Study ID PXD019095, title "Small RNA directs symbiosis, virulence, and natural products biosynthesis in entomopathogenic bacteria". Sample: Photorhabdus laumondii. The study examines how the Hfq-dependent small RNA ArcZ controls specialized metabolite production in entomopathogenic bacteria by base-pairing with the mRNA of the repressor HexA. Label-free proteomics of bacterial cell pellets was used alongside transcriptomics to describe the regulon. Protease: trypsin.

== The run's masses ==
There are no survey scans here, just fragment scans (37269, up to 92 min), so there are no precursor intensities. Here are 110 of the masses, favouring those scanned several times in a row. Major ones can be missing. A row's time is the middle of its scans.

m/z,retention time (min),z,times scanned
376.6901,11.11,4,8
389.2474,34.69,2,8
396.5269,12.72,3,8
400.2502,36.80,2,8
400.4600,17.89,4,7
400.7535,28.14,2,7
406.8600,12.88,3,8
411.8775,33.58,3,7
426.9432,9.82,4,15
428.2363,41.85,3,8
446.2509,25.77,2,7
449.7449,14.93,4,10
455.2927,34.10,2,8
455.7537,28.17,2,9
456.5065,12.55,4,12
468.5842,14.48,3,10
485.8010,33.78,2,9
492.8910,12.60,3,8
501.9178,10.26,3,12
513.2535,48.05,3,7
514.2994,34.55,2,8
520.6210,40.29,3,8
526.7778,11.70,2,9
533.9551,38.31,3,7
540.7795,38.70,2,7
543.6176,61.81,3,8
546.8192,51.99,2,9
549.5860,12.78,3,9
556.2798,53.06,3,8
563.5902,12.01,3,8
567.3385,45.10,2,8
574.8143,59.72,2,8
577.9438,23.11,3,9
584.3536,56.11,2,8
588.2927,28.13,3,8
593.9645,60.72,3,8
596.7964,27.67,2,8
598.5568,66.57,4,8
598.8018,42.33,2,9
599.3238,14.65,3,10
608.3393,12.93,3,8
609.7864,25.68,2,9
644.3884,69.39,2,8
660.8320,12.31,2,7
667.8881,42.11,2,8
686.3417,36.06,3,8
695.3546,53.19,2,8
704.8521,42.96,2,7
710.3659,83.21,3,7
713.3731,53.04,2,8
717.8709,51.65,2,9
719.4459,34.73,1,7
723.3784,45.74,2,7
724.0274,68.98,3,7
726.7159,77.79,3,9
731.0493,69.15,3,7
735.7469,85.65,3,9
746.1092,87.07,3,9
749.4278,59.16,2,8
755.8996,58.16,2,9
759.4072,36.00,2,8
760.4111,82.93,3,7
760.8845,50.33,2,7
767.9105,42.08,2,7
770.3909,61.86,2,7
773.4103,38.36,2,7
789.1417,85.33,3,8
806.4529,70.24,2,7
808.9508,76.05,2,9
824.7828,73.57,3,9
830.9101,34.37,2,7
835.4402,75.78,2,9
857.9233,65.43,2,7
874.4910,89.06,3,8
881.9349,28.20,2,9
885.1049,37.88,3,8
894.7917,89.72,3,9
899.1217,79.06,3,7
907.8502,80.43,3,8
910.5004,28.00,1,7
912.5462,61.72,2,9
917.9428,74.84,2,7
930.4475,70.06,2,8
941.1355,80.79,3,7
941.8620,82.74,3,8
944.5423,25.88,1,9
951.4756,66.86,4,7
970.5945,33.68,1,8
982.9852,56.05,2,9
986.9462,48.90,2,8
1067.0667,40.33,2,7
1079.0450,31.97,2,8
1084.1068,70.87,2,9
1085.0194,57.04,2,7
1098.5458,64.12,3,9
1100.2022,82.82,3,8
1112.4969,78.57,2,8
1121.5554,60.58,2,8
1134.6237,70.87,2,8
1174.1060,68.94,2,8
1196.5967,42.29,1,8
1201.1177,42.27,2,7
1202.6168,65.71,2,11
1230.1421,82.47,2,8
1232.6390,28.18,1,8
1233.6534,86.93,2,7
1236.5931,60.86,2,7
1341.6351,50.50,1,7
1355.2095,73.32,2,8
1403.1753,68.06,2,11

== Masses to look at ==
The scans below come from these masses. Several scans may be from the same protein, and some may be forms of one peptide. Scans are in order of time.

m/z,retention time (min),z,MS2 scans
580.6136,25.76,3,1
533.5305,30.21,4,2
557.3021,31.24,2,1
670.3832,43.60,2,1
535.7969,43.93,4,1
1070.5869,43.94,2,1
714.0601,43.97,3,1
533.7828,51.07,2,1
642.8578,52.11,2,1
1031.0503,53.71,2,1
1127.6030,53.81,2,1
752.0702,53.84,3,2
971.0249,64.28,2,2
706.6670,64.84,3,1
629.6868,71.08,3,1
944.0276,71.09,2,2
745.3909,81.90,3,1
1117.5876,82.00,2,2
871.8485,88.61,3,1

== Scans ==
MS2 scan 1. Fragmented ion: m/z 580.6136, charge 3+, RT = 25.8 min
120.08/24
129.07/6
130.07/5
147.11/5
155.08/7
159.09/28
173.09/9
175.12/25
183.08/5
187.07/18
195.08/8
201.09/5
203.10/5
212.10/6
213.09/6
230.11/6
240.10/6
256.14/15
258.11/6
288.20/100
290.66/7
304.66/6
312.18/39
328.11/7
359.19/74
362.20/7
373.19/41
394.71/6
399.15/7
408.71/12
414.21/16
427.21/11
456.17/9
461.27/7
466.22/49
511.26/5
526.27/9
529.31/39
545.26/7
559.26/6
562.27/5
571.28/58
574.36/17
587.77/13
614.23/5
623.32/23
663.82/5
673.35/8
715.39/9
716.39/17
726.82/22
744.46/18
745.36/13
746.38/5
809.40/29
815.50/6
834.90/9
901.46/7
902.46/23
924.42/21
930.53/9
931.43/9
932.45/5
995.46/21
Ions assigned: y1 +R at 175.12, y2 +I at 288.20, y5 +GYD at 623.32, y6 +W at 809.40, y7 +D at 924.42, y8 +A at 995.46, y11^2+ +PPH at 663.82, y14^2+ +GER at 834.90, b2 +AG at 129.07, b3 +E at 258.11, b4 +R at 414.21, b5 +P at 511.26, b5^2+ at 256.14, b6^2+ +P at 304.66, b7^2+ +H at 373.19, b8^2+ +A at 408.71, b9^2+ +D at 466.22, b10^2+ +W at 559.26, b11^2+ +G at 587.77, b13^2+ +YD at 726.82, b3-H2O at 240.10, a3 at 230.11, int GE at 187.07, Imm-W at 159.09
Proposed peptide: AGERPPHADWGYDIR (99%)
Protein: Oxidoreductase (GPY51_03850, A0A6L9JGR5)
Probably co-isolated: ETDAGIIVSGAK, 2+, precursor 580.81. Ions: y1 at 147.11, y4 at 362.20, y5 at 461.27, y6 at 574.36, y8 at 744.46, y9 at 815.50, y10 at 930.53

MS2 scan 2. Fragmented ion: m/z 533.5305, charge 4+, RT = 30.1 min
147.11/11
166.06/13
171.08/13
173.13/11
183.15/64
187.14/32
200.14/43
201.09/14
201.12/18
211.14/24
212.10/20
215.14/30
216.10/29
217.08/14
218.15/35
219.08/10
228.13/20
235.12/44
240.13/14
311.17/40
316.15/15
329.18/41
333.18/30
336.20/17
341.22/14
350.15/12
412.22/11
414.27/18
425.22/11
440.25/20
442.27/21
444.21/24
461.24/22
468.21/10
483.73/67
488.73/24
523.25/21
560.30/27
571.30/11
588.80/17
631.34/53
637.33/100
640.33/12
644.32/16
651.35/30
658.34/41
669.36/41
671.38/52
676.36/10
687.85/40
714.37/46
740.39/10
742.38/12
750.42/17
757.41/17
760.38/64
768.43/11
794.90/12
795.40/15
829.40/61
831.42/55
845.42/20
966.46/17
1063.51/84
Ions assigned: -
Proposed peptide: not identified

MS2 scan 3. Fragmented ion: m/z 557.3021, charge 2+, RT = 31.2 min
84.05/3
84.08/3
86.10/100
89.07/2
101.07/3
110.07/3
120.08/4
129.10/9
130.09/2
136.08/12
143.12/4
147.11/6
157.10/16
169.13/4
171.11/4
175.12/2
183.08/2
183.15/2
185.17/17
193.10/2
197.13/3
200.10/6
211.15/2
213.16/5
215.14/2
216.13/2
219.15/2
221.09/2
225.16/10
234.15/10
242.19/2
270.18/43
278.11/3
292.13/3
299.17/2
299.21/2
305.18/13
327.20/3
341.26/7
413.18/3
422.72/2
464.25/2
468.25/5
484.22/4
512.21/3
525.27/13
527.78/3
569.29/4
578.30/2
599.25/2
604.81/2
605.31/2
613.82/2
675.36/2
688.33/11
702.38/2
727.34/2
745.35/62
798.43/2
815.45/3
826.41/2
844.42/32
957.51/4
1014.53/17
Ions assigned: y1 +K at 147.11, y2 +S at 234.15, y3 +A at 305.18, y4 +Y at 468.25, y5 +G at 525.27, y6 +Y at 688.33, y7 +G at 745.35, y8 +V at 844.42, y8^2+ at 422.72, y9 +L at 957.51, y10 +G at 1014.53, b2 +VG at 157.10, b3 +L at 270.18, y1-NH3 at 130.09, y2-H2O at 216.13, y7-H2O at 727.34, y8-H2O at 826.41, a2 at 129.10, a3 at 242.19, int GL-CO at 143.12, int GL at 171.11, int LV-CO at 185.17, int GY-CO at 193.10, int LV at 213.16, int GY at 221.09, int GYG at 278.11, int GYA at 292.13, int GLVG at 327.20, Imm-K-NH3 at 84.08, Imm-L/I at 86.10, Imm-Y at 136.08
Proposed peptide: VGLVGYGYASK (99%)
Protein: Oxidoreductase (GPY51_03850, A0A6L9JGR5)

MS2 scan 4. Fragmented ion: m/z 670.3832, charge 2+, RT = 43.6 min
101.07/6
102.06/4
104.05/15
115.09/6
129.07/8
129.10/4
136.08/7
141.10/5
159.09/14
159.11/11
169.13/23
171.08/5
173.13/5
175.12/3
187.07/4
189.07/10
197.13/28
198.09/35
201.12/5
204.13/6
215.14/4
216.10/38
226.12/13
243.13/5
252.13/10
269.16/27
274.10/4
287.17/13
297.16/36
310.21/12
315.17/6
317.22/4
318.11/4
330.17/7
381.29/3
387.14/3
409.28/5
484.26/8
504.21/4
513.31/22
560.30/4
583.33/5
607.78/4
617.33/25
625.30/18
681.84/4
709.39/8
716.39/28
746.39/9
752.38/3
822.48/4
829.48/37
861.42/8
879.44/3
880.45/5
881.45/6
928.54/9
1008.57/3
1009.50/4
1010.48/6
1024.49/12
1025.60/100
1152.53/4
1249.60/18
Ions assigned: y2 +GK at 204.13, y3 +L at 317.22, y5 +NE at 560.30, y6 +G at 617.33, y7 +V at 716.39, y8 +I at 829.48, y9 +V at 928.54, y10 +P at 1025.60, y10^2+ at 513.31, b2 +GA at 129.07, b3 +S at 216.10, b4 +V at 315.17, y1-H2O at 129.10, y10-NH3 at 1008.57, b3-H2O at 198.09, b4-H2O at 297.16, a2 at 101.07, a4 at 287.17, int VP-CO at 169.13, int VP at 197.13, int EL-CO at 215.14, int EL at 243.13, int PVI at 310.21, int VPVI at 409.28, Imm-E at 102.06
Proposed peptide: GASVPVIVGNELGK (99%)
Protein: Carbon starvation protein A (GPY51_07740, A0A6L9JKU3)
Probably co-isolated: MGESIELPQYDYVAHTR, 3+, precursor 670.32. Ions: y1 at 175.12, b2 at 189.07, b3 at 318.11, y4 at 484.26, y5 at 583.33, y6 at 746.39, y7 at 861.42, y8 at 1024.49, y9 at 1152.53, y10 at 1249.60

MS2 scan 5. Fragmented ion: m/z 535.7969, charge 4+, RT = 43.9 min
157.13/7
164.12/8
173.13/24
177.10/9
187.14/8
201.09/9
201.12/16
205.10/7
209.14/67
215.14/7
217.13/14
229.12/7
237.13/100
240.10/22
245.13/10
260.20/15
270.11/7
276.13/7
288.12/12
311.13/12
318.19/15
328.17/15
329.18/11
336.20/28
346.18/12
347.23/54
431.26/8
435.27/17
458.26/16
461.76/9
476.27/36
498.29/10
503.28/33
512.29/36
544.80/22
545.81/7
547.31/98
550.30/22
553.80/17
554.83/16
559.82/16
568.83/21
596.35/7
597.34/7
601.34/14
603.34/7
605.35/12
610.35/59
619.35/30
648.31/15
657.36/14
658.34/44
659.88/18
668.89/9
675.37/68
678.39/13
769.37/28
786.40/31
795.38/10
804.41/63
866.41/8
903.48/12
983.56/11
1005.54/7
Ions assigned: y2 +LK at 260.20, y3 +S at 347.23, y4 +E at 476.27, y5 +A at 547.31, y6 +Q at 675.37, y7 +E at 804.41, y8 +V at 903.48, b2 +HV at 237.13, b3 +V at 336.20, b4 +V at 435.27, b5 +D at 550.30, b6 +K at 678.39, b8^2+ +PF at 461.76, b9^2+ +T at 512.29, b10^2+ +I at 568.83, b11^2+ +T at 619.35, b12^2+ +V at 668.89, y4-H2O at 458.26, y6-H2O at 657.36, y6-NH3 at 658.34, y6-H2O^2+ at 329.18, y7-H2O at 786.40, b3-H2O at 318.19, b9-H2O^2+ at 503.28, b10-H2O^2+ at 559.82, b11-H2O^2+ at 610.35, b12-H2O^2+ at 659.88, a2 at 209.14, int TV-CO at 173.13, int TI-CO at 187.14, int AE at 201.09, int TV at 201.12, int TI at 215.14, int PF-CO at 217.13, int VE at 229.12, int PF at 245.13, int AES-H2O at 270.11, int AES at 288.12, int PFT-H2O at 328.17, int PFT at 346.18
Proposed peptide: HVVVDKPFTITVEQAESLK (99%)
Protein: Oxidoreductase (GPY51_03850, A0A6L9JGR5)

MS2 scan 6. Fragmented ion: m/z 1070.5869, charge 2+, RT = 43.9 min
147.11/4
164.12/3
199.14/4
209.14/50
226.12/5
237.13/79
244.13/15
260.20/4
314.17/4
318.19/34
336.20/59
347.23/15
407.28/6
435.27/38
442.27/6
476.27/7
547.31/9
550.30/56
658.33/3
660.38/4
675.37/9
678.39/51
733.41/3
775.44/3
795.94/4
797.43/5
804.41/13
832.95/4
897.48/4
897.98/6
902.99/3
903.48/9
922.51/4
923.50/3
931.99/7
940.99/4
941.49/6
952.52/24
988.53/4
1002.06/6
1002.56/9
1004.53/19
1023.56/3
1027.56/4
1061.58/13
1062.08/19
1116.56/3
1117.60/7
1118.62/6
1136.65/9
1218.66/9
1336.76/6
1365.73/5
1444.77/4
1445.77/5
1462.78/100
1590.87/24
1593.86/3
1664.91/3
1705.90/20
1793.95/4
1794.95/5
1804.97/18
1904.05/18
Same neutral mass as scan 5, in a different charge state and at about the same time. The peaks in common include scan 5's b6, y2, y3, y4, y5, y6, y7 and y8.
Ions assigned: y1 +K at 147.11, y2 +L at 260.20, y3 +S at 347.23, y4 +E at 476.27, y5 +A at 547.31, y6 +Q at 675.37, y7 +E at 804.41, y8 +V at 903.48, y9 +T at 1004.53, y10 +I at 1117.60, y11 +T at 1218.66, y12 +F at 1365.73, y13 +P at 1462.78, y14 +K at 1590.87, y14^2+ at 795.94, y15 +D at 1705.90, y16 +V at 1804.97, y16^2+ at 902.99, y17 +V at 1904.05, y17^2+ at 952.52, y18^2+ +V at 1002.06, b2 +HV at 237.13, b3 +V at 336.20, b4 +V at 435.27, b5 +D at 550.30, b6 +K at 678.39, b7 +P at 775.44, b8 +F at 922.51, b9 +T at 1023.56, b10 +I at 1136.65, b12 +TV at 1336.76, b13^2+ +E at 733.41, b14 +Q at 1593.86, b14^2+ at 797.43, b15 +A at 1664.91, b15^2+ at 832.95, b16 +E at 1793.95, b16^2+ at 897.48, b17^2+ +S at 940.99, y13-H2O at 1444.77, b3-H2O at 318.19, b6-H2O at 660.38, b17-H2O^2+ at 931.99, b18-H2O^2+ at 988.53, a2 at 209.14, a4 at 407.28, precursor-H2O^2+ at 1061.58, precursor-NH3^2+ at 1062.08, int VV at 199.14, int DK at 244.13, int VVD at 314.17, int VVDK at 442.27, b16^2+ isotope at 897.98, b8 isotope at 923.50, b17^2+ isotope at 941.49, y18^2+ isotope at 1002.56, y10 isotope at 1118.62, y13-H2O isotope at 1445.77, b16 isotope at 1794.95
Proposed peptide: HVVVDKPFTITVEQAESLK (99%)
Protein: Oxidoreductase (GPY51_03850, A0A6L9JGR5)

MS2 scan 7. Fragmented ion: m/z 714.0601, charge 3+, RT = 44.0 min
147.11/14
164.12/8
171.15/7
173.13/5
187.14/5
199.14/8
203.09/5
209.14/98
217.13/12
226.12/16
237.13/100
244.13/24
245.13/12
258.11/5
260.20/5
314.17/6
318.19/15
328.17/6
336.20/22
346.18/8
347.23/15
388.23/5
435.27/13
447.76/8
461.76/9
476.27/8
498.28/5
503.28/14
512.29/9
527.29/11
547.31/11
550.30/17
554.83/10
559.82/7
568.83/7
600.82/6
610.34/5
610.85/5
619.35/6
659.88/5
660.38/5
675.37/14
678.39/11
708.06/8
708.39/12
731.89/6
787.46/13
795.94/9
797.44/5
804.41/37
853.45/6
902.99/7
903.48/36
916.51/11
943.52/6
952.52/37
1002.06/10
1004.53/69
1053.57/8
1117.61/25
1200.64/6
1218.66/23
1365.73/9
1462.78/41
Same neutral mass as scan 5, at another charge and at about the same time. Recurring here: scan 5's b11^2+, y2, y3, y4, y5, y6, y7 and y8.
Ions assigned: y1 +K at 147.11, y2 +L at 260.20, y3 +S at 347.23, y4 +E at 476.27, y5 +A at 547.31, y6 +Q at 675.37, y7 +E at 804.41, y8 +V at 903.48, y9 +T at 1004.53, y10 +I at 1117.61, y11 +T at 1218.66, y12 +F at 1365.73, y13 +P at 1462.78, y13^2+ at 731.89, y14^2+ +K at 795.94, y15^2+ +D at 853.45, y16^2+ +V at 902.99, y17^2+ +V at 952.52, y18^2+ +V at 1002.06, b2 +HV at 237.13, b3 +V at 336.20, b4 +V at 435.27, b5 +D at 550.30, b6 +K at 678.39, b7^2+ +P at 388.23, b8^2+ +F at 461.76, b9^2+ +T at 512.29, b10^2+ +I at 568.83, b11^2+ +T at 619.35, b14^2+ +VEQ at 797.44, y11-H2O at 1200.64, y11-H2O^2+ at 600.82, y17-H2O^2+ at 943.52, b3-H2O at 318.19, b6-H2O at 660.38, b9-H2O^2+ at 503.28, b10-H2O^2+ at 559.82, b11-H2O^2+ at 610.34, b12-H2O^2+ at 659.88, a2 at 209.14, precursor-H2O^3+ at 708.06, precursor-NH3^3+ at 708.39, int VV-CO at 171.15, int VV at 199.14, int PF-CO at 217.13, int DK at 244.13, int PF at 245.13, int EQ at 258.11, int VVD at 314.17, int PFT-H2O at 328.17, int PFT at 346.18, b11-H2O^2+ isotope at 610.85
Proposed peptide: HVVVDKPFTITVEQAESLK (99%)
Protein: Oxidoreductase (GPY51_03850, A0A6L9JGR5)

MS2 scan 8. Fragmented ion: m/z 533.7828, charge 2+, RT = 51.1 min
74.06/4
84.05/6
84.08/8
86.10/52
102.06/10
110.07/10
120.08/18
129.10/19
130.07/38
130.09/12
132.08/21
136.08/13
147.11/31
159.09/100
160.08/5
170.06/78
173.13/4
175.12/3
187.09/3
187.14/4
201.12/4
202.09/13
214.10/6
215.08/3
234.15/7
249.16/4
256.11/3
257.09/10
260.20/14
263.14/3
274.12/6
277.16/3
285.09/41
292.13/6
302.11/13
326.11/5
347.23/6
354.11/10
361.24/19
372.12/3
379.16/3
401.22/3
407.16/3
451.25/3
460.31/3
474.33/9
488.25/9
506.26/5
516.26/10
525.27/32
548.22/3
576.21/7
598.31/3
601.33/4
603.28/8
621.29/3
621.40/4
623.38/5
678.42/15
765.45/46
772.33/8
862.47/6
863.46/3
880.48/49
Ions assigned: y1 +K at 147.11, y2 +I at 260.20, y3 +T at 361.24, y4 +L at 474.33, y5 +F at 621.40, y6 +G at 678.42, y7 +S at 765.45, y8 +D at 880.48, b2 +WD at 302.11, y1-H2O at 129.10, y1-NH3 at 130.09, y8-H2O at 862.47, y8-NH3 at 863.46, a2 at 274.12, precursor-NH3^2+ at 525.27, int SGF at 292.13, int DSGF at 407.16, Imm-T at 74.06, Imm-K-NH3 at 84.08, Imm-L/I at 86.10, Imm-F at 120.08, Imm-W at 159.09
Proposed peptide: WDSGFLTIK (99%)
Protein: Oxidoreductase (GPY51_03850, A0A6L9JGR5)

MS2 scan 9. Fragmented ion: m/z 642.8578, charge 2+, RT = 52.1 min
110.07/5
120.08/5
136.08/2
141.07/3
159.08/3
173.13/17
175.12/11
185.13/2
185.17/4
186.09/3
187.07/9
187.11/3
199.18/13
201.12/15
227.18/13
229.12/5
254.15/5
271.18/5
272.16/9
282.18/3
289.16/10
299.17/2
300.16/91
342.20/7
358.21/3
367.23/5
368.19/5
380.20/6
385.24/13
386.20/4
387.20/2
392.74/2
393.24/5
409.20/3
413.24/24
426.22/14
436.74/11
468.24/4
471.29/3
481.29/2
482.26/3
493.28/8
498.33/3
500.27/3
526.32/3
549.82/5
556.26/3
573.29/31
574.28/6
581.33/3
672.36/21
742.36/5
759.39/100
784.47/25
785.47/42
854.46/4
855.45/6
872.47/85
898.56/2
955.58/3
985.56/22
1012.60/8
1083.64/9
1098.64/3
Ions assigned: y1 +R at 175.12, y2 +N at 289.16, y3 +H at 426.22, y4 +F at 573.29, y5 +V at 672.36, y6 +S at 759.39, y6^2+ at 380.20, y7 +L at 872.47, y7^2+ at 436.74, y8 +L at 985.56, y8^2+ at 493.28, y9 +L at 1098.64, y9^2+ at 549.82, b2 +AD at 187.07, b3 +L at 300.16, b4 +L at 413.24, b5 +L at 526.32, y3-NH3 at 409.20, y4-NH3 at 556.26, y6-NH3 at 742.36, y7-H2O at 854.46, y7-NH3 at 855.45, a2 at 159.08, a3 at 272.16, a4 at 385.24, a5 at 498.33, int LS-CO at 173.13, int SV at 187.11, int LL-CO at 199.18, int LS at 201.12, int LL at 227.18, int DL at 229.12, int DLL at 342.20, Imm-H at 110.07, Imm-F at 120.08, y4 isotope at 574.28
Proposed peptide: ADLLLSVFHNR (99%)
Protein: Oxidoreductase (GPY51_03850, A0A6L9JGR5)

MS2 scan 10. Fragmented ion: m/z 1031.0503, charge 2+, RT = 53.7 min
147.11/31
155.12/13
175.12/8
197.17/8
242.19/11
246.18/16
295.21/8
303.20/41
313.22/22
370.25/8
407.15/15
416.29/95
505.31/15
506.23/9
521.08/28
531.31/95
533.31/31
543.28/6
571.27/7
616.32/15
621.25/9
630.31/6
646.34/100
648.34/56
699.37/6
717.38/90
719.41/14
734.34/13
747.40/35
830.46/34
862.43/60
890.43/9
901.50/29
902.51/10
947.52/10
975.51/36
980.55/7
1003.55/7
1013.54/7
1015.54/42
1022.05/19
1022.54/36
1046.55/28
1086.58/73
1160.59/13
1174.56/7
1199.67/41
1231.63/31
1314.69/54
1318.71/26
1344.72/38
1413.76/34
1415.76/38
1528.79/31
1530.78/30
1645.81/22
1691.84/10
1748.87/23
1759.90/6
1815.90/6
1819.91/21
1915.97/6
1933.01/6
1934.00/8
Ions assigned: -
Proposed peptide: no reliable match

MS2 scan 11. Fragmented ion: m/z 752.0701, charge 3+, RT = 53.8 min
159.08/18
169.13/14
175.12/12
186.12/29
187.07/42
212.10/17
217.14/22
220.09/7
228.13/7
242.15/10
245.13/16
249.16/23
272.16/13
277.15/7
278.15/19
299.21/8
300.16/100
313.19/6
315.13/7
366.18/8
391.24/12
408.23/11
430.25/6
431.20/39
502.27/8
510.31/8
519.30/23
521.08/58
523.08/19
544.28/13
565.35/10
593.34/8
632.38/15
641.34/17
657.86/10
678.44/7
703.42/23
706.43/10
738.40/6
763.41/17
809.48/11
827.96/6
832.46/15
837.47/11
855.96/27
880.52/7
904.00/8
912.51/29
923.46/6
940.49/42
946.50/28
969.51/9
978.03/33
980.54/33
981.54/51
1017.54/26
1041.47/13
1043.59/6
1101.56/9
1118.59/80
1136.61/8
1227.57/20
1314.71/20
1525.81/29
Ions assigned: y2 +MK at 278.15, y3 +I at 391.24, y4 +Q at 519.30, y5 +I at 632.38, y6 +A at 703.42, y7 +E at 832.46, y8 +N at 946.50, y9 +A at 1017.54, y10 +T at 1118.59, y12 +PV at 1314.71, y12^2+ at 657.86, y14 +PN at 1525.81, y14^2+ at 763.41, y16^2+ +GK at 855.96, y17^2+ +L at 912.51, y18^2+ +M at 978.03, b2 +DA at 187.07, b3 +I at 300.16, b4 +M at 431.20, b5 +L at 544.28, b9 at 940.49, b11 +PV at 1136.61, y4-NH3 at 502.27, y7-NH3^2+ at 408.23, y10-NH3 at 1101.56, y17-NH3^2+ at 904.00, y18-NH3^2+ at 969.51, b9-NH3 at 923.46, a2 at 159.08, a3 at 272.16, int GK at 186.12, int PN at 212.10, int IM-CO at 217.14, int IQ at 242.15, int IM at 245.13, int LGK at 299.21, int AIQ at 313.19, int ANE at 315.13, int MLGK at 430.25
Proposed peptide: DAIMLGKPNPVTANEAIQIMK (99%)
Protein: Oxidoreductase (GPY51_03850, A0A6L9JGR5)

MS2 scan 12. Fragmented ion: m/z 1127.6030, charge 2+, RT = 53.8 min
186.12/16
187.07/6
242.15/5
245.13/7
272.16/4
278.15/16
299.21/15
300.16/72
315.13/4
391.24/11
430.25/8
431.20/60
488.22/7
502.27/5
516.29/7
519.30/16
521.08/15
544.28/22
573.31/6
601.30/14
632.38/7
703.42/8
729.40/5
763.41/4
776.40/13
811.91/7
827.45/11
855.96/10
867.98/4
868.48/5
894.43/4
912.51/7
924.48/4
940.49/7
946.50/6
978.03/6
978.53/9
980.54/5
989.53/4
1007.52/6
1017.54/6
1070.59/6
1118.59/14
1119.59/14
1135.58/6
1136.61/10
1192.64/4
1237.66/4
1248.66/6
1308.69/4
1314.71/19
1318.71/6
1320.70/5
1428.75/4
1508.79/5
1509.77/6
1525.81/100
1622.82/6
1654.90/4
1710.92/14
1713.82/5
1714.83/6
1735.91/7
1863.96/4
Same neutral mass as scan 11, at another charge and at about the same time. Shared peaks include scan 11's y9, y10, y12, y14, y14^2+, y16^2+, y17^2+ and y18^2+.
Ions assigned: y2 +MK at 278.15, y3 +I at 391.24, y4 +Q at 519.30, y5 +I at 632.38, y6 +A at 703.42, y8 +NE at 946.50, y9 +A at 1017.54, y10 +T at 1118.59, y12 +PV at 1314.71, y13 +N at 1428.75, y14 +P at 1525.81, y14^2+ at 763.41, y15^2+ +K at 827.45, y16 +G at 1710.92, y16^2+ at 855.96, y17^2+ +L at 912.51, y18^2+ +M at 978.03, b2 +DA at 187.07, b3 +I at 300.16, b4 +M at 431.20, b5 +L at 544.28, b6 +G at 601.30, b7 +K at 729.40, b9 +PN at 940.49, b11 +PV at 1136.61, b12 +T at 1237.66, b13 +A at 1308.69, b15^2+ +NE at 776.40, b16 +A at 1622.82, b16^2+ at 811.91, b17 +I at 1735.91, b18 +Q at 1863.96, y4-NH3 at 502.27, y14-NH3 at 1508.79, b11-NH3 at 1119.59, a3 at 272.16, a5 at 516.29, a6 at 573.31, int GK at 186.12, int IQ at 242.15, int IM at 245.13, int LGK at 299.21, int ANE at 315.13, int MLGK at 430.25, y18^2+ isotope at 978.53, y14-NH3 isotope at 1509.77
Proposed peptide: DAIMLGKPNPVTANEAIQIMK (99%)
Protein: Oxidoreductase (GPY51_03850, A0A6L9JGR5)

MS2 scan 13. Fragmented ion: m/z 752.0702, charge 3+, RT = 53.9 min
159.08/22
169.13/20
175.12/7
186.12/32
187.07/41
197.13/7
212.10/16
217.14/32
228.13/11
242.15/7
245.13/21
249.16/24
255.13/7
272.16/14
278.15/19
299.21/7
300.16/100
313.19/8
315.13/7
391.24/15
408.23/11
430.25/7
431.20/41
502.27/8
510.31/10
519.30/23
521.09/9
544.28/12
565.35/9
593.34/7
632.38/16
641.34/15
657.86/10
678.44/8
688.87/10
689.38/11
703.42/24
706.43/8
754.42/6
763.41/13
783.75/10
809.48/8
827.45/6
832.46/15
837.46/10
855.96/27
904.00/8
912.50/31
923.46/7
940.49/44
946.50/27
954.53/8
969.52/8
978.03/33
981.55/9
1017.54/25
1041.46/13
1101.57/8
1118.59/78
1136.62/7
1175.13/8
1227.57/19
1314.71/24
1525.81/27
The same precursor as scan 11 and at about the same time. Recurring here: scan 11's y10, y12, y12^2+, y14, y14^2+, y16^2+, y17^2+ and y18^2+.
Ions assigned: y2 +MK at 278.15, y3 +I at 391.24, y4 +Q at 519.30, y5 +I at 632.38, y6 +A at 703.42, y7 +E at 832.46, y8 +N at 946.50, y9 +A at 1017.54, y10 +T at 1118.59, y12 +PV at 1314.71, y12^2+ at 657.86, y14 +PN at 1525.81, y14^2+ at 763.41, y15^2+ +K at 827.45, y16^2+ +G at 855.96, y17^2+ +L at 912.50, y18^2+ +M at 978.03, b2 +DA at 187.07, b3 +I at 300.16, b4 +M at 431.20, b5 +L at 544.28, b9 at 940.49, b11 +PV at 1136.62, y4-NH3 at 502.27, y10-NH3 at 1101.57, y17-NH3^2+ at 904.00, y18-NH3^2+ at 969.52, b9-NH3 at 923.46, a2 at 159.08, a3 at 272.16, int PV-CO at 169.13, int GK at 186.12, int PV at 197.13, int PN at 212.10, int IM-CO at 217.14, int IQ at 242.15, int IM at 245.13, int LGK at 299.21, int AIQ at 313.19, int ANE at 315.13, int PNPV at 408.23, int MLGK at 430.25
Proposed peptide: DAIMLGKPNPVTANEAIQIMK (99%)
Protein: Oxidoreductase (GPY51_03850, A0A6L9JGR5)

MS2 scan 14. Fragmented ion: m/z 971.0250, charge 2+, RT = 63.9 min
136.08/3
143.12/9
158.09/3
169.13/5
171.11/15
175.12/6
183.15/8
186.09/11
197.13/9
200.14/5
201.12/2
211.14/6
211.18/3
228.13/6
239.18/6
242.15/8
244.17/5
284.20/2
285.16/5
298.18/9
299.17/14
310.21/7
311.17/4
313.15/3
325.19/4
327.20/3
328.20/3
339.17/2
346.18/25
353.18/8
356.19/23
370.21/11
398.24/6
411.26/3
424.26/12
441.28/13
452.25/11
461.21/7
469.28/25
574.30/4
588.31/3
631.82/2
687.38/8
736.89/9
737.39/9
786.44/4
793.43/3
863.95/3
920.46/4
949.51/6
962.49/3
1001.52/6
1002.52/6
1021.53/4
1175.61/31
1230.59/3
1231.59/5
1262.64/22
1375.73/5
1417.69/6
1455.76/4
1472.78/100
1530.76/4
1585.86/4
Ions assigned: y1 +R at 175.12, y3 +GN at 346.18, y4 +D at 461.21, y5 +I at 574.30, y6 +L at 687.38, y8 +YV at 949.51, y10 +PE at 1175.61, y10^2+ at 588.31, y11 +S at 1262.64, y11^2+ at 631.82, y12 +I at 1375.73, y13 +P at 1472.78, y13^2+ at 736.89, y14 +L at 1585.86, y14^2+ at 793.43, b2 +AV at 171.11, b3 +A at 242.15, b4 +N at 356.19, b5 +L at 469.28, y1-NH3 at 158.09, b4-NH3 at 339.17, b5-NH3 at 452.25, a2 at 143.12, a4 at 328.20, a5 at 441.28, int LP-CO at 183.15, int AN at 186.09, int NL-CO at 200.14, int IS at 201.12, int LP at 211.14, int NL at 228.13, int VAN at 285.16, int PIS at 298.18, int ANL at 299.17, int NLP at 325.19, int VANL at 398.24, int LPIS at 411.26, Imm-Y at 136.08, y13^2+ isotope at 737.39
Proposed peptide: AVANLPISPEYVLIDGNR (99%)
Protein: Ribonuclease HII (rnhB, Q7N8N3)

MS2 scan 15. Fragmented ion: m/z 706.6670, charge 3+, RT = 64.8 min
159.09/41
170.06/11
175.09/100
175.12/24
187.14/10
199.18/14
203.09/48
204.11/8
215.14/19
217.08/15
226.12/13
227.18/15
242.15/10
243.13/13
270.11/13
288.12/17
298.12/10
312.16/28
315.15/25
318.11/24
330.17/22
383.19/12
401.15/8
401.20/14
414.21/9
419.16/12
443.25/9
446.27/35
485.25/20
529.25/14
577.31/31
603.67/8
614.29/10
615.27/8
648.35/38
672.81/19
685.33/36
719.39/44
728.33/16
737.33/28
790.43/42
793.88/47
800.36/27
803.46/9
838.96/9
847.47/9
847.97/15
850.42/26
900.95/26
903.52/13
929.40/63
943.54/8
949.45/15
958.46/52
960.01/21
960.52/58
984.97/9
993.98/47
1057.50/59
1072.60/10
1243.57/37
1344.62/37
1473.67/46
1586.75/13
Ions assigned: -
Proposed peptide: no peptide assigned

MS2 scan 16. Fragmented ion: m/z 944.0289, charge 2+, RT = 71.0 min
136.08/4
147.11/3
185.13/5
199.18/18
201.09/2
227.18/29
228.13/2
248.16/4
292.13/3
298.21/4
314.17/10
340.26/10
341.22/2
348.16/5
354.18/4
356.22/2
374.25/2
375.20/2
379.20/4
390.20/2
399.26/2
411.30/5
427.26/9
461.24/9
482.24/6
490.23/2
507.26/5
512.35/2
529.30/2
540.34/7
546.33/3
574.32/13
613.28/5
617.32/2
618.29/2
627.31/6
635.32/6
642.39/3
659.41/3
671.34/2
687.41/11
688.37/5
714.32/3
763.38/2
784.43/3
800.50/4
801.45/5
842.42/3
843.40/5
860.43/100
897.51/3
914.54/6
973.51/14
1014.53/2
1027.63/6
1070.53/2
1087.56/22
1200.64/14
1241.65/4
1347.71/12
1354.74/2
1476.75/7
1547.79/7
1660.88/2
Ions assigned: y1 +K at 147.11, y2 +T at 248.16, y3 +M at 379.20, y4 +Q at 507.26, y5 +Q at 635.32, y6 +Q at 763.38, y7 +P at 860.43, y8 +I at 973.51, y9 +N at 1087.56, y10 +L at 1200.64, y11 +F at 1347.71, y12 +E at 1476.75, y13 +A at 1547.79, y14 +I at 1660.88, b2 +LI at 227.18, b3 +I at 340.26, b4 +A at 411.30, b5 +E at 540.34, b6 +F at 687.41, b7 +L at 800.50, b8 +N at 914.54, b9 +I at 1027.63, y4-NH3 at 490.23, y5-NH3 at 618.29, y7-H2O at 842.42, y7-NH3 at 843.40, y9-NH3 at 1070.53, b8-NH3 at 897.51, a2 at 199.18, a5 at 512.35, a6 at 659.41, int IA at 185.13, int AE at 201.09, int LN at 228.13, int IIA at 298.21, int IAE at 314.17, int LNI at 341.22, int AEF at 348.16, int PQQ at 354.18, int FLN at 375.20, int EFL at 390.20, int IIAE at 427.26, int IAEF at 461.24, int PQQQ at 482.24, int PQQQM at 613.28, int PQQQMT at 714.32
Proposed peptide: LIIAEFLNIPQQQMTK (99%)
Protein: Carbon starvation protein A (GPY51_07740, A0A6L9JKU3)
Probably co-isolated: AGYQLLNLQTYFTAGVK, 2+, precursor 944.01. Ions: b3 at 292.13, y4 at 374.25, y9 at 1014.53, y11 at 1241.65, y12 at 1354.74

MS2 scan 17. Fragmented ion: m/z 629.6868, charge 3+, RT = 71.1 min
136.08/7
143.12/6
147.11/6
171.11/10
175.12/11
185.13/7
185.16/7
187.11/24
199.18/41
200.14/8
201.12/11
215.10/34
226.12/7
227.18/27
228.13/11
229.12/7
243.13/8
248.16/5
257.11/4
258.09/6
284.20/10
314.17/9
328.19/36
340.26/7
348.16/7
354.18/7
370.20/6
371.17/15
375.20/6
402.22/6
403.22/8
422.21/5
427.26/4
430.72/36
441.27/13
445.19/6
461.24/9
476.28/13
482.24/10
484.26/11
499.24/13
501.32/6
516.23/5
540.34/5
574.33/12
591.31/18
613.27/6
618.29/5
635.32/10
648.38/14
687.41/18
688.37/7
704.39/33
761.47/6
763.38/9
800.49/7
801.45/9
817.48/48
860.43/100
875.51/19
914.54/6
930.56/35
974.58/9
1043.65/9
Same neutral mass as scan 16, at another charge and at about the same time. Recurring here: scan 16's b6, b7, b8, y1, y2, y5, y6 and y7.
Ions assigned: y1 +K at 147.11, y2 +T at 248.16, y5 +QQM at 635.32, y6 +Q at 763.38, y7 +P at 860.43, y7^2+ at 430.72, b2 +LI at 227.18, b3 +I at 340.26, b5 +AE at 540.34, b6 +F at 687.41, b7 +L at 800.49, b8 +N at 914.54, y5-NH3 at 618.29, y7-NH3^2+ at 422.21, a2 at 199.18, int IAE at 314.17, int AEF at 348.16, int PQQ at 354.18, int FLN at 375.20, int IIAE at 427.26, int IAEF at 461.24, int PQQQ at 482.24, int QQQM at 516.23, int PQQQM at 613.27
Proposed peptide: LIIAEFLNIPQQQMTK (99%)
Protein: Carbon starvation protein A (GPY51_07740, A0A6L9JKU3)
Probably co-isolated: DVIILLDSITR, 2+, precursor 629.37. Ions: y1 at 175.12, b2 at 215.10, b3 at 328.19, b4 at 441.27, y4 at 476.28, y5 at 591.31, y6 at 704.39, y7 at 817.48, y8 at 930.56, y9 at 1043.65

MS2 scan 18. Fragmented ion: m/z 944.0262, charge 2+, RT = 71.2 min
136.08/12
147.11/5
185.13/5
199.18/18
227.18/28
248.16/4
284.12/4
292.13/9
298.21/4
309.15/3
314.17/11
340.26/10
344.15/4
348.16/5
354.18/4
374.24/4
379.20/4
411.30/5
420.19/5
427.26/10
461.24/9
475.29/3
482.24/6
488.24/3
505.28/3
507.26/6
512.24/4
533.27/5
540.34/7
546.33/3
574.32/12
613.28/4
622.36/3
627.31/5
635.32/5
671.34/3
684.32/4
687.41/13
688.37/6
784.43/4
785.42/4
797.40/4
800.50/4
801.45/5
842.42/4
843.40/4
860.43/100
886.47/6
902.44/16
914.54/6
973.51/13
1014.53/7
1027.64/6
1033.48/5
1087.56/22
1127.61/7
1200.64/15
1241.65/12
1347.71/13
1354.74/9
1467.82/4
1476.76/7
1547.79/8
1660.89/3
The same neutral mass as scan 17, in a different charge state and at about the same time. The peaks in common include that scan's b5, b6, b7, b8, y1, y2, y5 and y7.
Ions assigned: y1 +K at 147.11, y2 +T at 248.16, y3 +M at 379.20, y4 +Q at 507.26, y5 +Q at 635.32, y7 +PQ at 860.43, y8 +I at 973.51, y9 +N at 1087.56, y10 +L at 1200.64, y11 +F at 1347.71, y12 +E at 1476.76, y13 +A at 1547.79, b2 +LI at 227.18, b3 +I at 340.26, b4 +A at 411.30, b5 +E at 540.34, b6 +F at 687.41, b7 +L at 800.50, b8 +N at 914.54, y7-H2O at 842.42, y7-NH3 at 843.40, a2 at 199.18, int IA at 185.13, int IIA at 298.21, int IAE at 314.17, int AEF at 348.16, int PQQ at 354.18, int IIAE at 427.26, int IAEF at 461.24, int PQQQ at 482.24, int PQQQM at 613.28
Proposed peptide: LIIAEFLNIPQQQMTK (99%)
Protein: Carbon starvation protein A (GPY51_07740, A0A6L9JKU3)
Probably co-isolated: AGYQLLNLQTYFTAGVK, 2+, precursor 944.01. Ions: b3 at 292.13, y4 at 374.24, b4 at 420.19, y5 at 475.29, b5 at 533.27, y6 at 622.36, y7 at 785.42, y8 at 886.47, y9 at 1014.53, y10 at 1127.61, y11 at 1241.65, y12 at 1354.74, y13 at 1467.82

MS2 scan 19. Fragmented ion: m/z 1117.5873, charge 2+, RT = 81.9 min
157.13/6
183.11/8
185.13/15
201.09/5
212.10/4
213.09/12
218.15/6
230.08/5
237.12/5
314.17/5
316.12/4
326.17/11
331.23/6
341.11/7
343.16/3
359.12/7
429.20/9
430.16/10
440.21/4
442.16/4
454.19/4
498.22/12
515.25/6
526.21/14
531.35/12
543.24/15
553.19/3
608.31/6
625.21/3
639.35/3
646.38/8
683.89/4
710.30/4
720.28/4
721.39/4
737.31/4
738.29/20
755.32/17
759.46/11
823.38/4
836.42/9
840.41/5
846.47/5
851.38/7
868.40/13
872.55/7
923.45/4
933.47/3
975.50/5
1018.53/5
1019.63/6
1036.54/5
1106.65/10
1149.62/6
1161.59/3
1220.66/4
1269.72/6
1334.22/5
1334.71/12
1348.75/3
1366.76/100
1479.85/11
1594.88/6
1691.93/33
Ions assigned: y2 +AK at 218.15, y3 +L at 331.23, y5 +SL at 531.35, y6 +D at 646.38, y7 +L at 759.46, y8 +I at 872.55, y10 +SF at 1106.65, y11 +Y at 1269.72, y12 +P at 1366.76, y12^2+ at 683.89, y13 +L at 1479.85, y14 +D at 1594.88, y15 +P at 1691.93, y15^2+ at 846.47, b2 +IA at 185.13, b3 +E at 314.17, b4 +D at 429.20, b5 +N at 543.24, b7 +PD at 755.32, b8 +L at 868.40, y12-H2O at 1348.75, b5-NH3 at 526.21, b7-H2O at 737.31, b7-NH3 at 738.29, b8-NH3 at 851.38, a2 at 157.13, a5 at 515.25, a8 at 840.41, int AE at 201.09, int NP at 212.10, int PD at 213.09, int DN at 230.08, int AED at 316.12, int PDL at 326.17, int EDN-H2O at 341.11, int EDN at 359.12, int AEDN at 430.16, int NPDL at 440.21, int DNPD at 442.16, int PYSFI at 608.31, int PYSFIL at 721.39
Proposed peptide: IAEDNPDLPYSFILDSLLAK (99%)
Protein: ParD-like antitoxin of type II toxin-antitoxin system (GPY51_04510, A0A6L9JFY6)

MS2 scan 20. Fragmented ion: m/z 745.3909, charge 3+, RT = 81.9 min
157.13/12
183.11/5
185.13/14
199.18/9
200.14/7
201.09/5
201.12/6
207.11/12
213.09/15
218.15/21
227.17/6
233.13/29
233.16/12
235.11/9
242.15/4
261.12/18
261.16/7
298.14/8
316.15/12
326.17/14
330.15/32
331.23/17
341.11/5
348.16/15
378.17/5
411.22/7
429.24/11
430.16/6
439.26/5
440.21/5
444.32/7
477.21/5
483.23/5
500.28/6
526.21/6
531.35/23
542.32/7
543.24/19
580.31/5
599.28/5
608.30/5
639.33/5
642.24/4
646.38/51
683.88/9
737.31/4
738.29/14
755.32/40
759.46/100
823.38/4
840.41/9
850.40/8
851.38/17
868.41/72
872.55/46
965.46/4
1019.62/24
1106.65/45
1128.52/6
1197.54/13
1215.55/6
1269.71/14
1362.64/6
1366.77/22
Same neutral mass as scan 19, in a different charge state and at about the same time. The peaks in common include that scan's y5, y6, y7, y8, y10, y11, y12 and y12^2+.
Ions assigned: y2 +AK at 218.15, y3 +L at 331.23, y4 +L at 444.32, y5 +S at 531.35, y6 +D at 646.38, y7 +L at 759.46, y8 +I at 872.55, y9 +F at 1019.62, y10 +S at 1106.65, y11 +Y at 1269.71, y12 +P at 1366.77, y12^2+ at 683.88, b2 +IA at 185.13, b5 +EDN at 543.24, b7 +PD at 755.32, b8 +L at 868.41, b9 +P at 965.46, b10 +Y at 1128.52, b11 +S at 1215.55, b12 +F at 1362.64, y2-H2O at 200.14, y2-NH3 at 201.12, b5-NH3 at 526.21, b7-H2O at 737.31, b7-NH3 at 738.29, b8-H2O at 850.40, b8-NH3 at 851.38, b11-H2O at 1197.54, a2 at 157.13, a8 at 840.41, int IL-CO at 199.18, int AE at 201.09, int SF-CO at 207.11, int PD at 213.09, int IL at 227.17, int PY-CO at 233.13, int FI-CO at 233.16, int SF at 235.11, int PY at 261.12, int FI at 261.16, int LDS-H2O at 298.14, int LDS at 316.15, int PDL at 326.17, int PYS-H2O at 330.15, int PYS at 348.16, int ILDS at 429.24, int AEDN at 430.16, int NPDL at 440.21, int PYSFI at 608.30
Proposed peptide: IAEDNPDLPYSFILDSLLAK (99%)
Protein: ParD-like antitoxin of type II toxin-antitoxin system (GPY51_04510, A0A6L9JFY6)

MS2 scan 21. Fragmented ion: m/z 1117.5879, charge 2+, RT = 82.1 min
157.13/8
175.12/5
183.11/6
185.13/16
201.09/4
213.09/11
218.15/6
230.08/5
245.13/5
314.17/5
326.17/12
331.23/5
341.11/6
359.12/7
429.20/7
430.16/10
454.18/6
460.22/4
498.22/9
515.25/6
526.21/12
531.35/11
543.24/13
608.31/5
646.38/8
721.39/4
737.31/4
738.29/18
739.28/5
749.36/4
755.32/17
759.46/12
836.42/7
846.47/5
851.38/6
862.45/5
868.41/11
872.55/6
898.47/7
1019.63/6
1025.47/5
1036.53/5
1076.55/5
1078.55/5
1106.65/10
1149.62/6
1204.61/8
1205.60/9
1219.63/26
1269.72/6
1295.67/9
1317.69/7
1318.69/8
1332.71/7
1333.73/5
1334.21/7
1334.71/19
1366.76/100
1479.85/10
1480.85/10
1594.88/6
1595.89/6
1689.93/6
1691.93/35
The same precursor as scan 19 and at about the same time. Recurring here: that scan's y8, y10, y11, y12, y13, y14, y15 and y15^2+.
Ions assigned: y2 +AK at 218.15, y3 +L at 331.23, y5 +SL at 531.35, y6 +D at 646.38, y7 +L at 759.46, y8 +I at 872.55, y10 +SF at 1106.65, y11 +Y at 1269.72, y12 +P at 1366.76, y13 +L at 1479.85, y14 +D at 1594.88, y15 +P at 1691.93, y15^2+ at 846.47, b2 +IA at 185.13, b3 +E at 314.17, b4 +D at 429.20, b5 +N at 543.24, b7 +PD at 755.32, b8 +L at 868.41, b5-NH3 at 526.21, b7-H2O at 737.31, b7-NH3 at 738.29, b8-NH3 at 851.38, a2 at 157.13, a5 at 515.25, int AE at 201.09, int PD at 213.09, int DN at 230.08, int PDL at 326.17, int EDN-H2O at 341.11, int EDN at 359.12, int AEDN at 430.16, int PYSFI at 608.31, int PYSFIL at 721.39, y13 isotope at 1480.85, y14 isotope at 1595.89
Proposed peptide: IAEDNPDLPYSFILDSLLAK (99%)
Protein: ParD-like antitoxin of type II toxin-antitoxin system (GPY51_04510, A0A6L9JFY6)

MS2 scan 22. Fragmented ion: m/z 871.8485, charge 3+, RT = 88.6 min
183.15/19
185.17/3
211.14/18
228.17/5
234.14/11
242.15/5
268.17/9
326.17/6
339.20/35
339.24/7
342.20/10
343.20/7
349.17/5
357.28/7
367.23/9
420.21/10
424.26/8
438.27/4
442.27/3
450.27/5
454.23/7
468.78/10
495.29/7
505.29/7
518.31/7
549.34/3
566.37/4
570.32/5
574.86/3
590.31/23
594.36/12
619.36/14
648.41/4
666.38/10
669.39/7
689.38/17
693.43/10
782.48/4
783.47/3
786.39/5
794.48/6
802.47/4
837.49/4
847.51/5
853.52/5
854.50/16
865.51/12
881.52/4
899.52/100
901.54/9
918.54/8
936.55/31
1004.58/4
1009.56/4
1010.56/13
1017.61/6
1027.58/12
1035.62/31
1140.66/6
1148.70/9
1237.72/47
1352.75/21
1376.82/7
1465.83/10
Ions assigned: y2 +SK at 234.14, y3 +D at 349.17, y4 +A at 420.21, y6 +GL at 590.31, y7 +V at 689.38, y8 +I at 802.47, y9 +P at 899.52, y9^2+ at 450.27, y10 +Q at 1027.58, y11 +L at 1140.66, y12 +P at 1237.72, y12^2+ at 619.36, y13 +D at 1352.75, y14 +L at 1465.83, b3 +GPL at 268.17, b4 +V at 367.23, b5 +G at 424.26, b6 +A at 495.29, b7 +V at 594.36, b8 +V at 693.43, b9 +T at 794.48, b10 +A at 865.51, b11 +A at 936.55, b12 +V at 1035.62, b13 +I at 1148.70, b15 +LD at 1376.82, y10-H2O at 1009.56, y10-H2O^2+ at 505.29, b10-H2O at 847.51, b11-H2O at 918.54, b12-H2O at 1017.61, a4 at 339.24, a7 at 566.37, int PL-CO at 183.15, int PL at 211.14, int LQ at 242.15, int LDP at 326.17, int PLQ at 339.20, int ILD at 342.20, int VTAA at 343.20, int QPIV at 438.27, int DPLQ at 454.23, int PLQPI at 549.34, int PLQPIV at 648.41
Proposed peptide: GPLVGAVVTAAVILDPLQPIVGLADSK (99%)
Protein: Ribonuclease HII (rnhB, Q7N8N3)

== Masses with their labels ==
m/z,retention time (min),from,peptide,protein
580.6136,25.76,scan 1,AGERPPHADWGYDIR,Oxidoreductase (A0A6L9JGR5)
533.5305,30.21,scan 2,unassigned,-
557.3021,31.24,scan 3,VGLVGYGYASK,Oxidoreductase (A0A6L9JGR5)
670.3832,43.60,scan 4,GASVPVIVGNELGK,Carbon starvation protein A (A0A6L9JKU3)
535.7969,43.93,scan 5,HVVVDKPFTITVEQAESLK,Oxidoreductase (A0A6L9JGR5)
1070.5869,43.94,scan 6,HVVVDKPFTITVEQAESLK,Oxidoreductase (A0A6L9JGR5)
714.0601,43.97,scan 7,HVVVDKPFTITVEQAESLK,Oxidoreductase (A0A6L9JGR5)
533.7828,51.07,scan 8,WDSGFLTIK,Oxidoreductase (A0A6L9JGR5)
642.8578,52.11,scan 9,ADLLLSVFHNR,Oxidoreductase (A0A6L9JGR5)
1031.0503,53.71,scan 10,unassigned,-
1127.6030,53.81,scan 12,DAIMLGKPNPVTANEAIQIMK,Oxidoreductase (A0A6L9JGR5)
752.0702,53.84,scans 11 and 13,DAIMLGKPNPVTANEAIQIMK,Oxidoreductase (A0A6L9JGR5)
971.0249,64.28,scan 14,AVANLPISPEYVLIDGNR,rnhB
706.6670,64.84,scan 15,unassigned,-
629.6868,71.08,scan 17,LIIAEFLNIPQQQMTK,Carbon starvation protein A (A0A6L9JKU3)
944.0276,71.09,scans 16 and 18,LIIAEFLNIPQQQMTK,Carbon starvation protein A (A0A6L9JKU3)
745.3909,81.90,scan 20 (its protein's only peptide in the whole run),IAEDNPDLPYSFILDSLLAK,ParD-like antitoxin of type II toxin-antitoxin system (A0A6L9JFY6) (rests on one peptide)
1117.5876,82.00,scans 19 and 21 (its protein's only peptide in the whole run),IAEDNPDLPYSFILDSLLAK,ParD-like antitoxin of type II toxin-antitoxin system (A0A6L9JFY6) (rests on one peptide)
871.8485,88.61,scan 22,GPLVGAVVTAAVILDPLQPIVGLADSK,rnhB

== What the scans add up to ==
- Scans 1, 3, 5, 6, 7, 8, 9, 11, 12 and 13: 6 peptides of Oxidoreductase (GPY51_03850, A0A6L9JGR5). These scans cover residues 7-17, 90-108, 114-124, 126-134, 261-275 and 308-328 of its 345 residues.
- Scans 4, 16, 17 and 18: 2 peptides of Carbon starvation protein A (GPY51_07740, A0A6L9JKU3). These scans cover residues 108-121 and 349-364 of its 484 residues.
- Scans 14 and 22: 2 peptides of Ribonuclease HII (rnhB, Q7N8N3). These scans cover residues 20-46 and 93-110 of its 196 residues.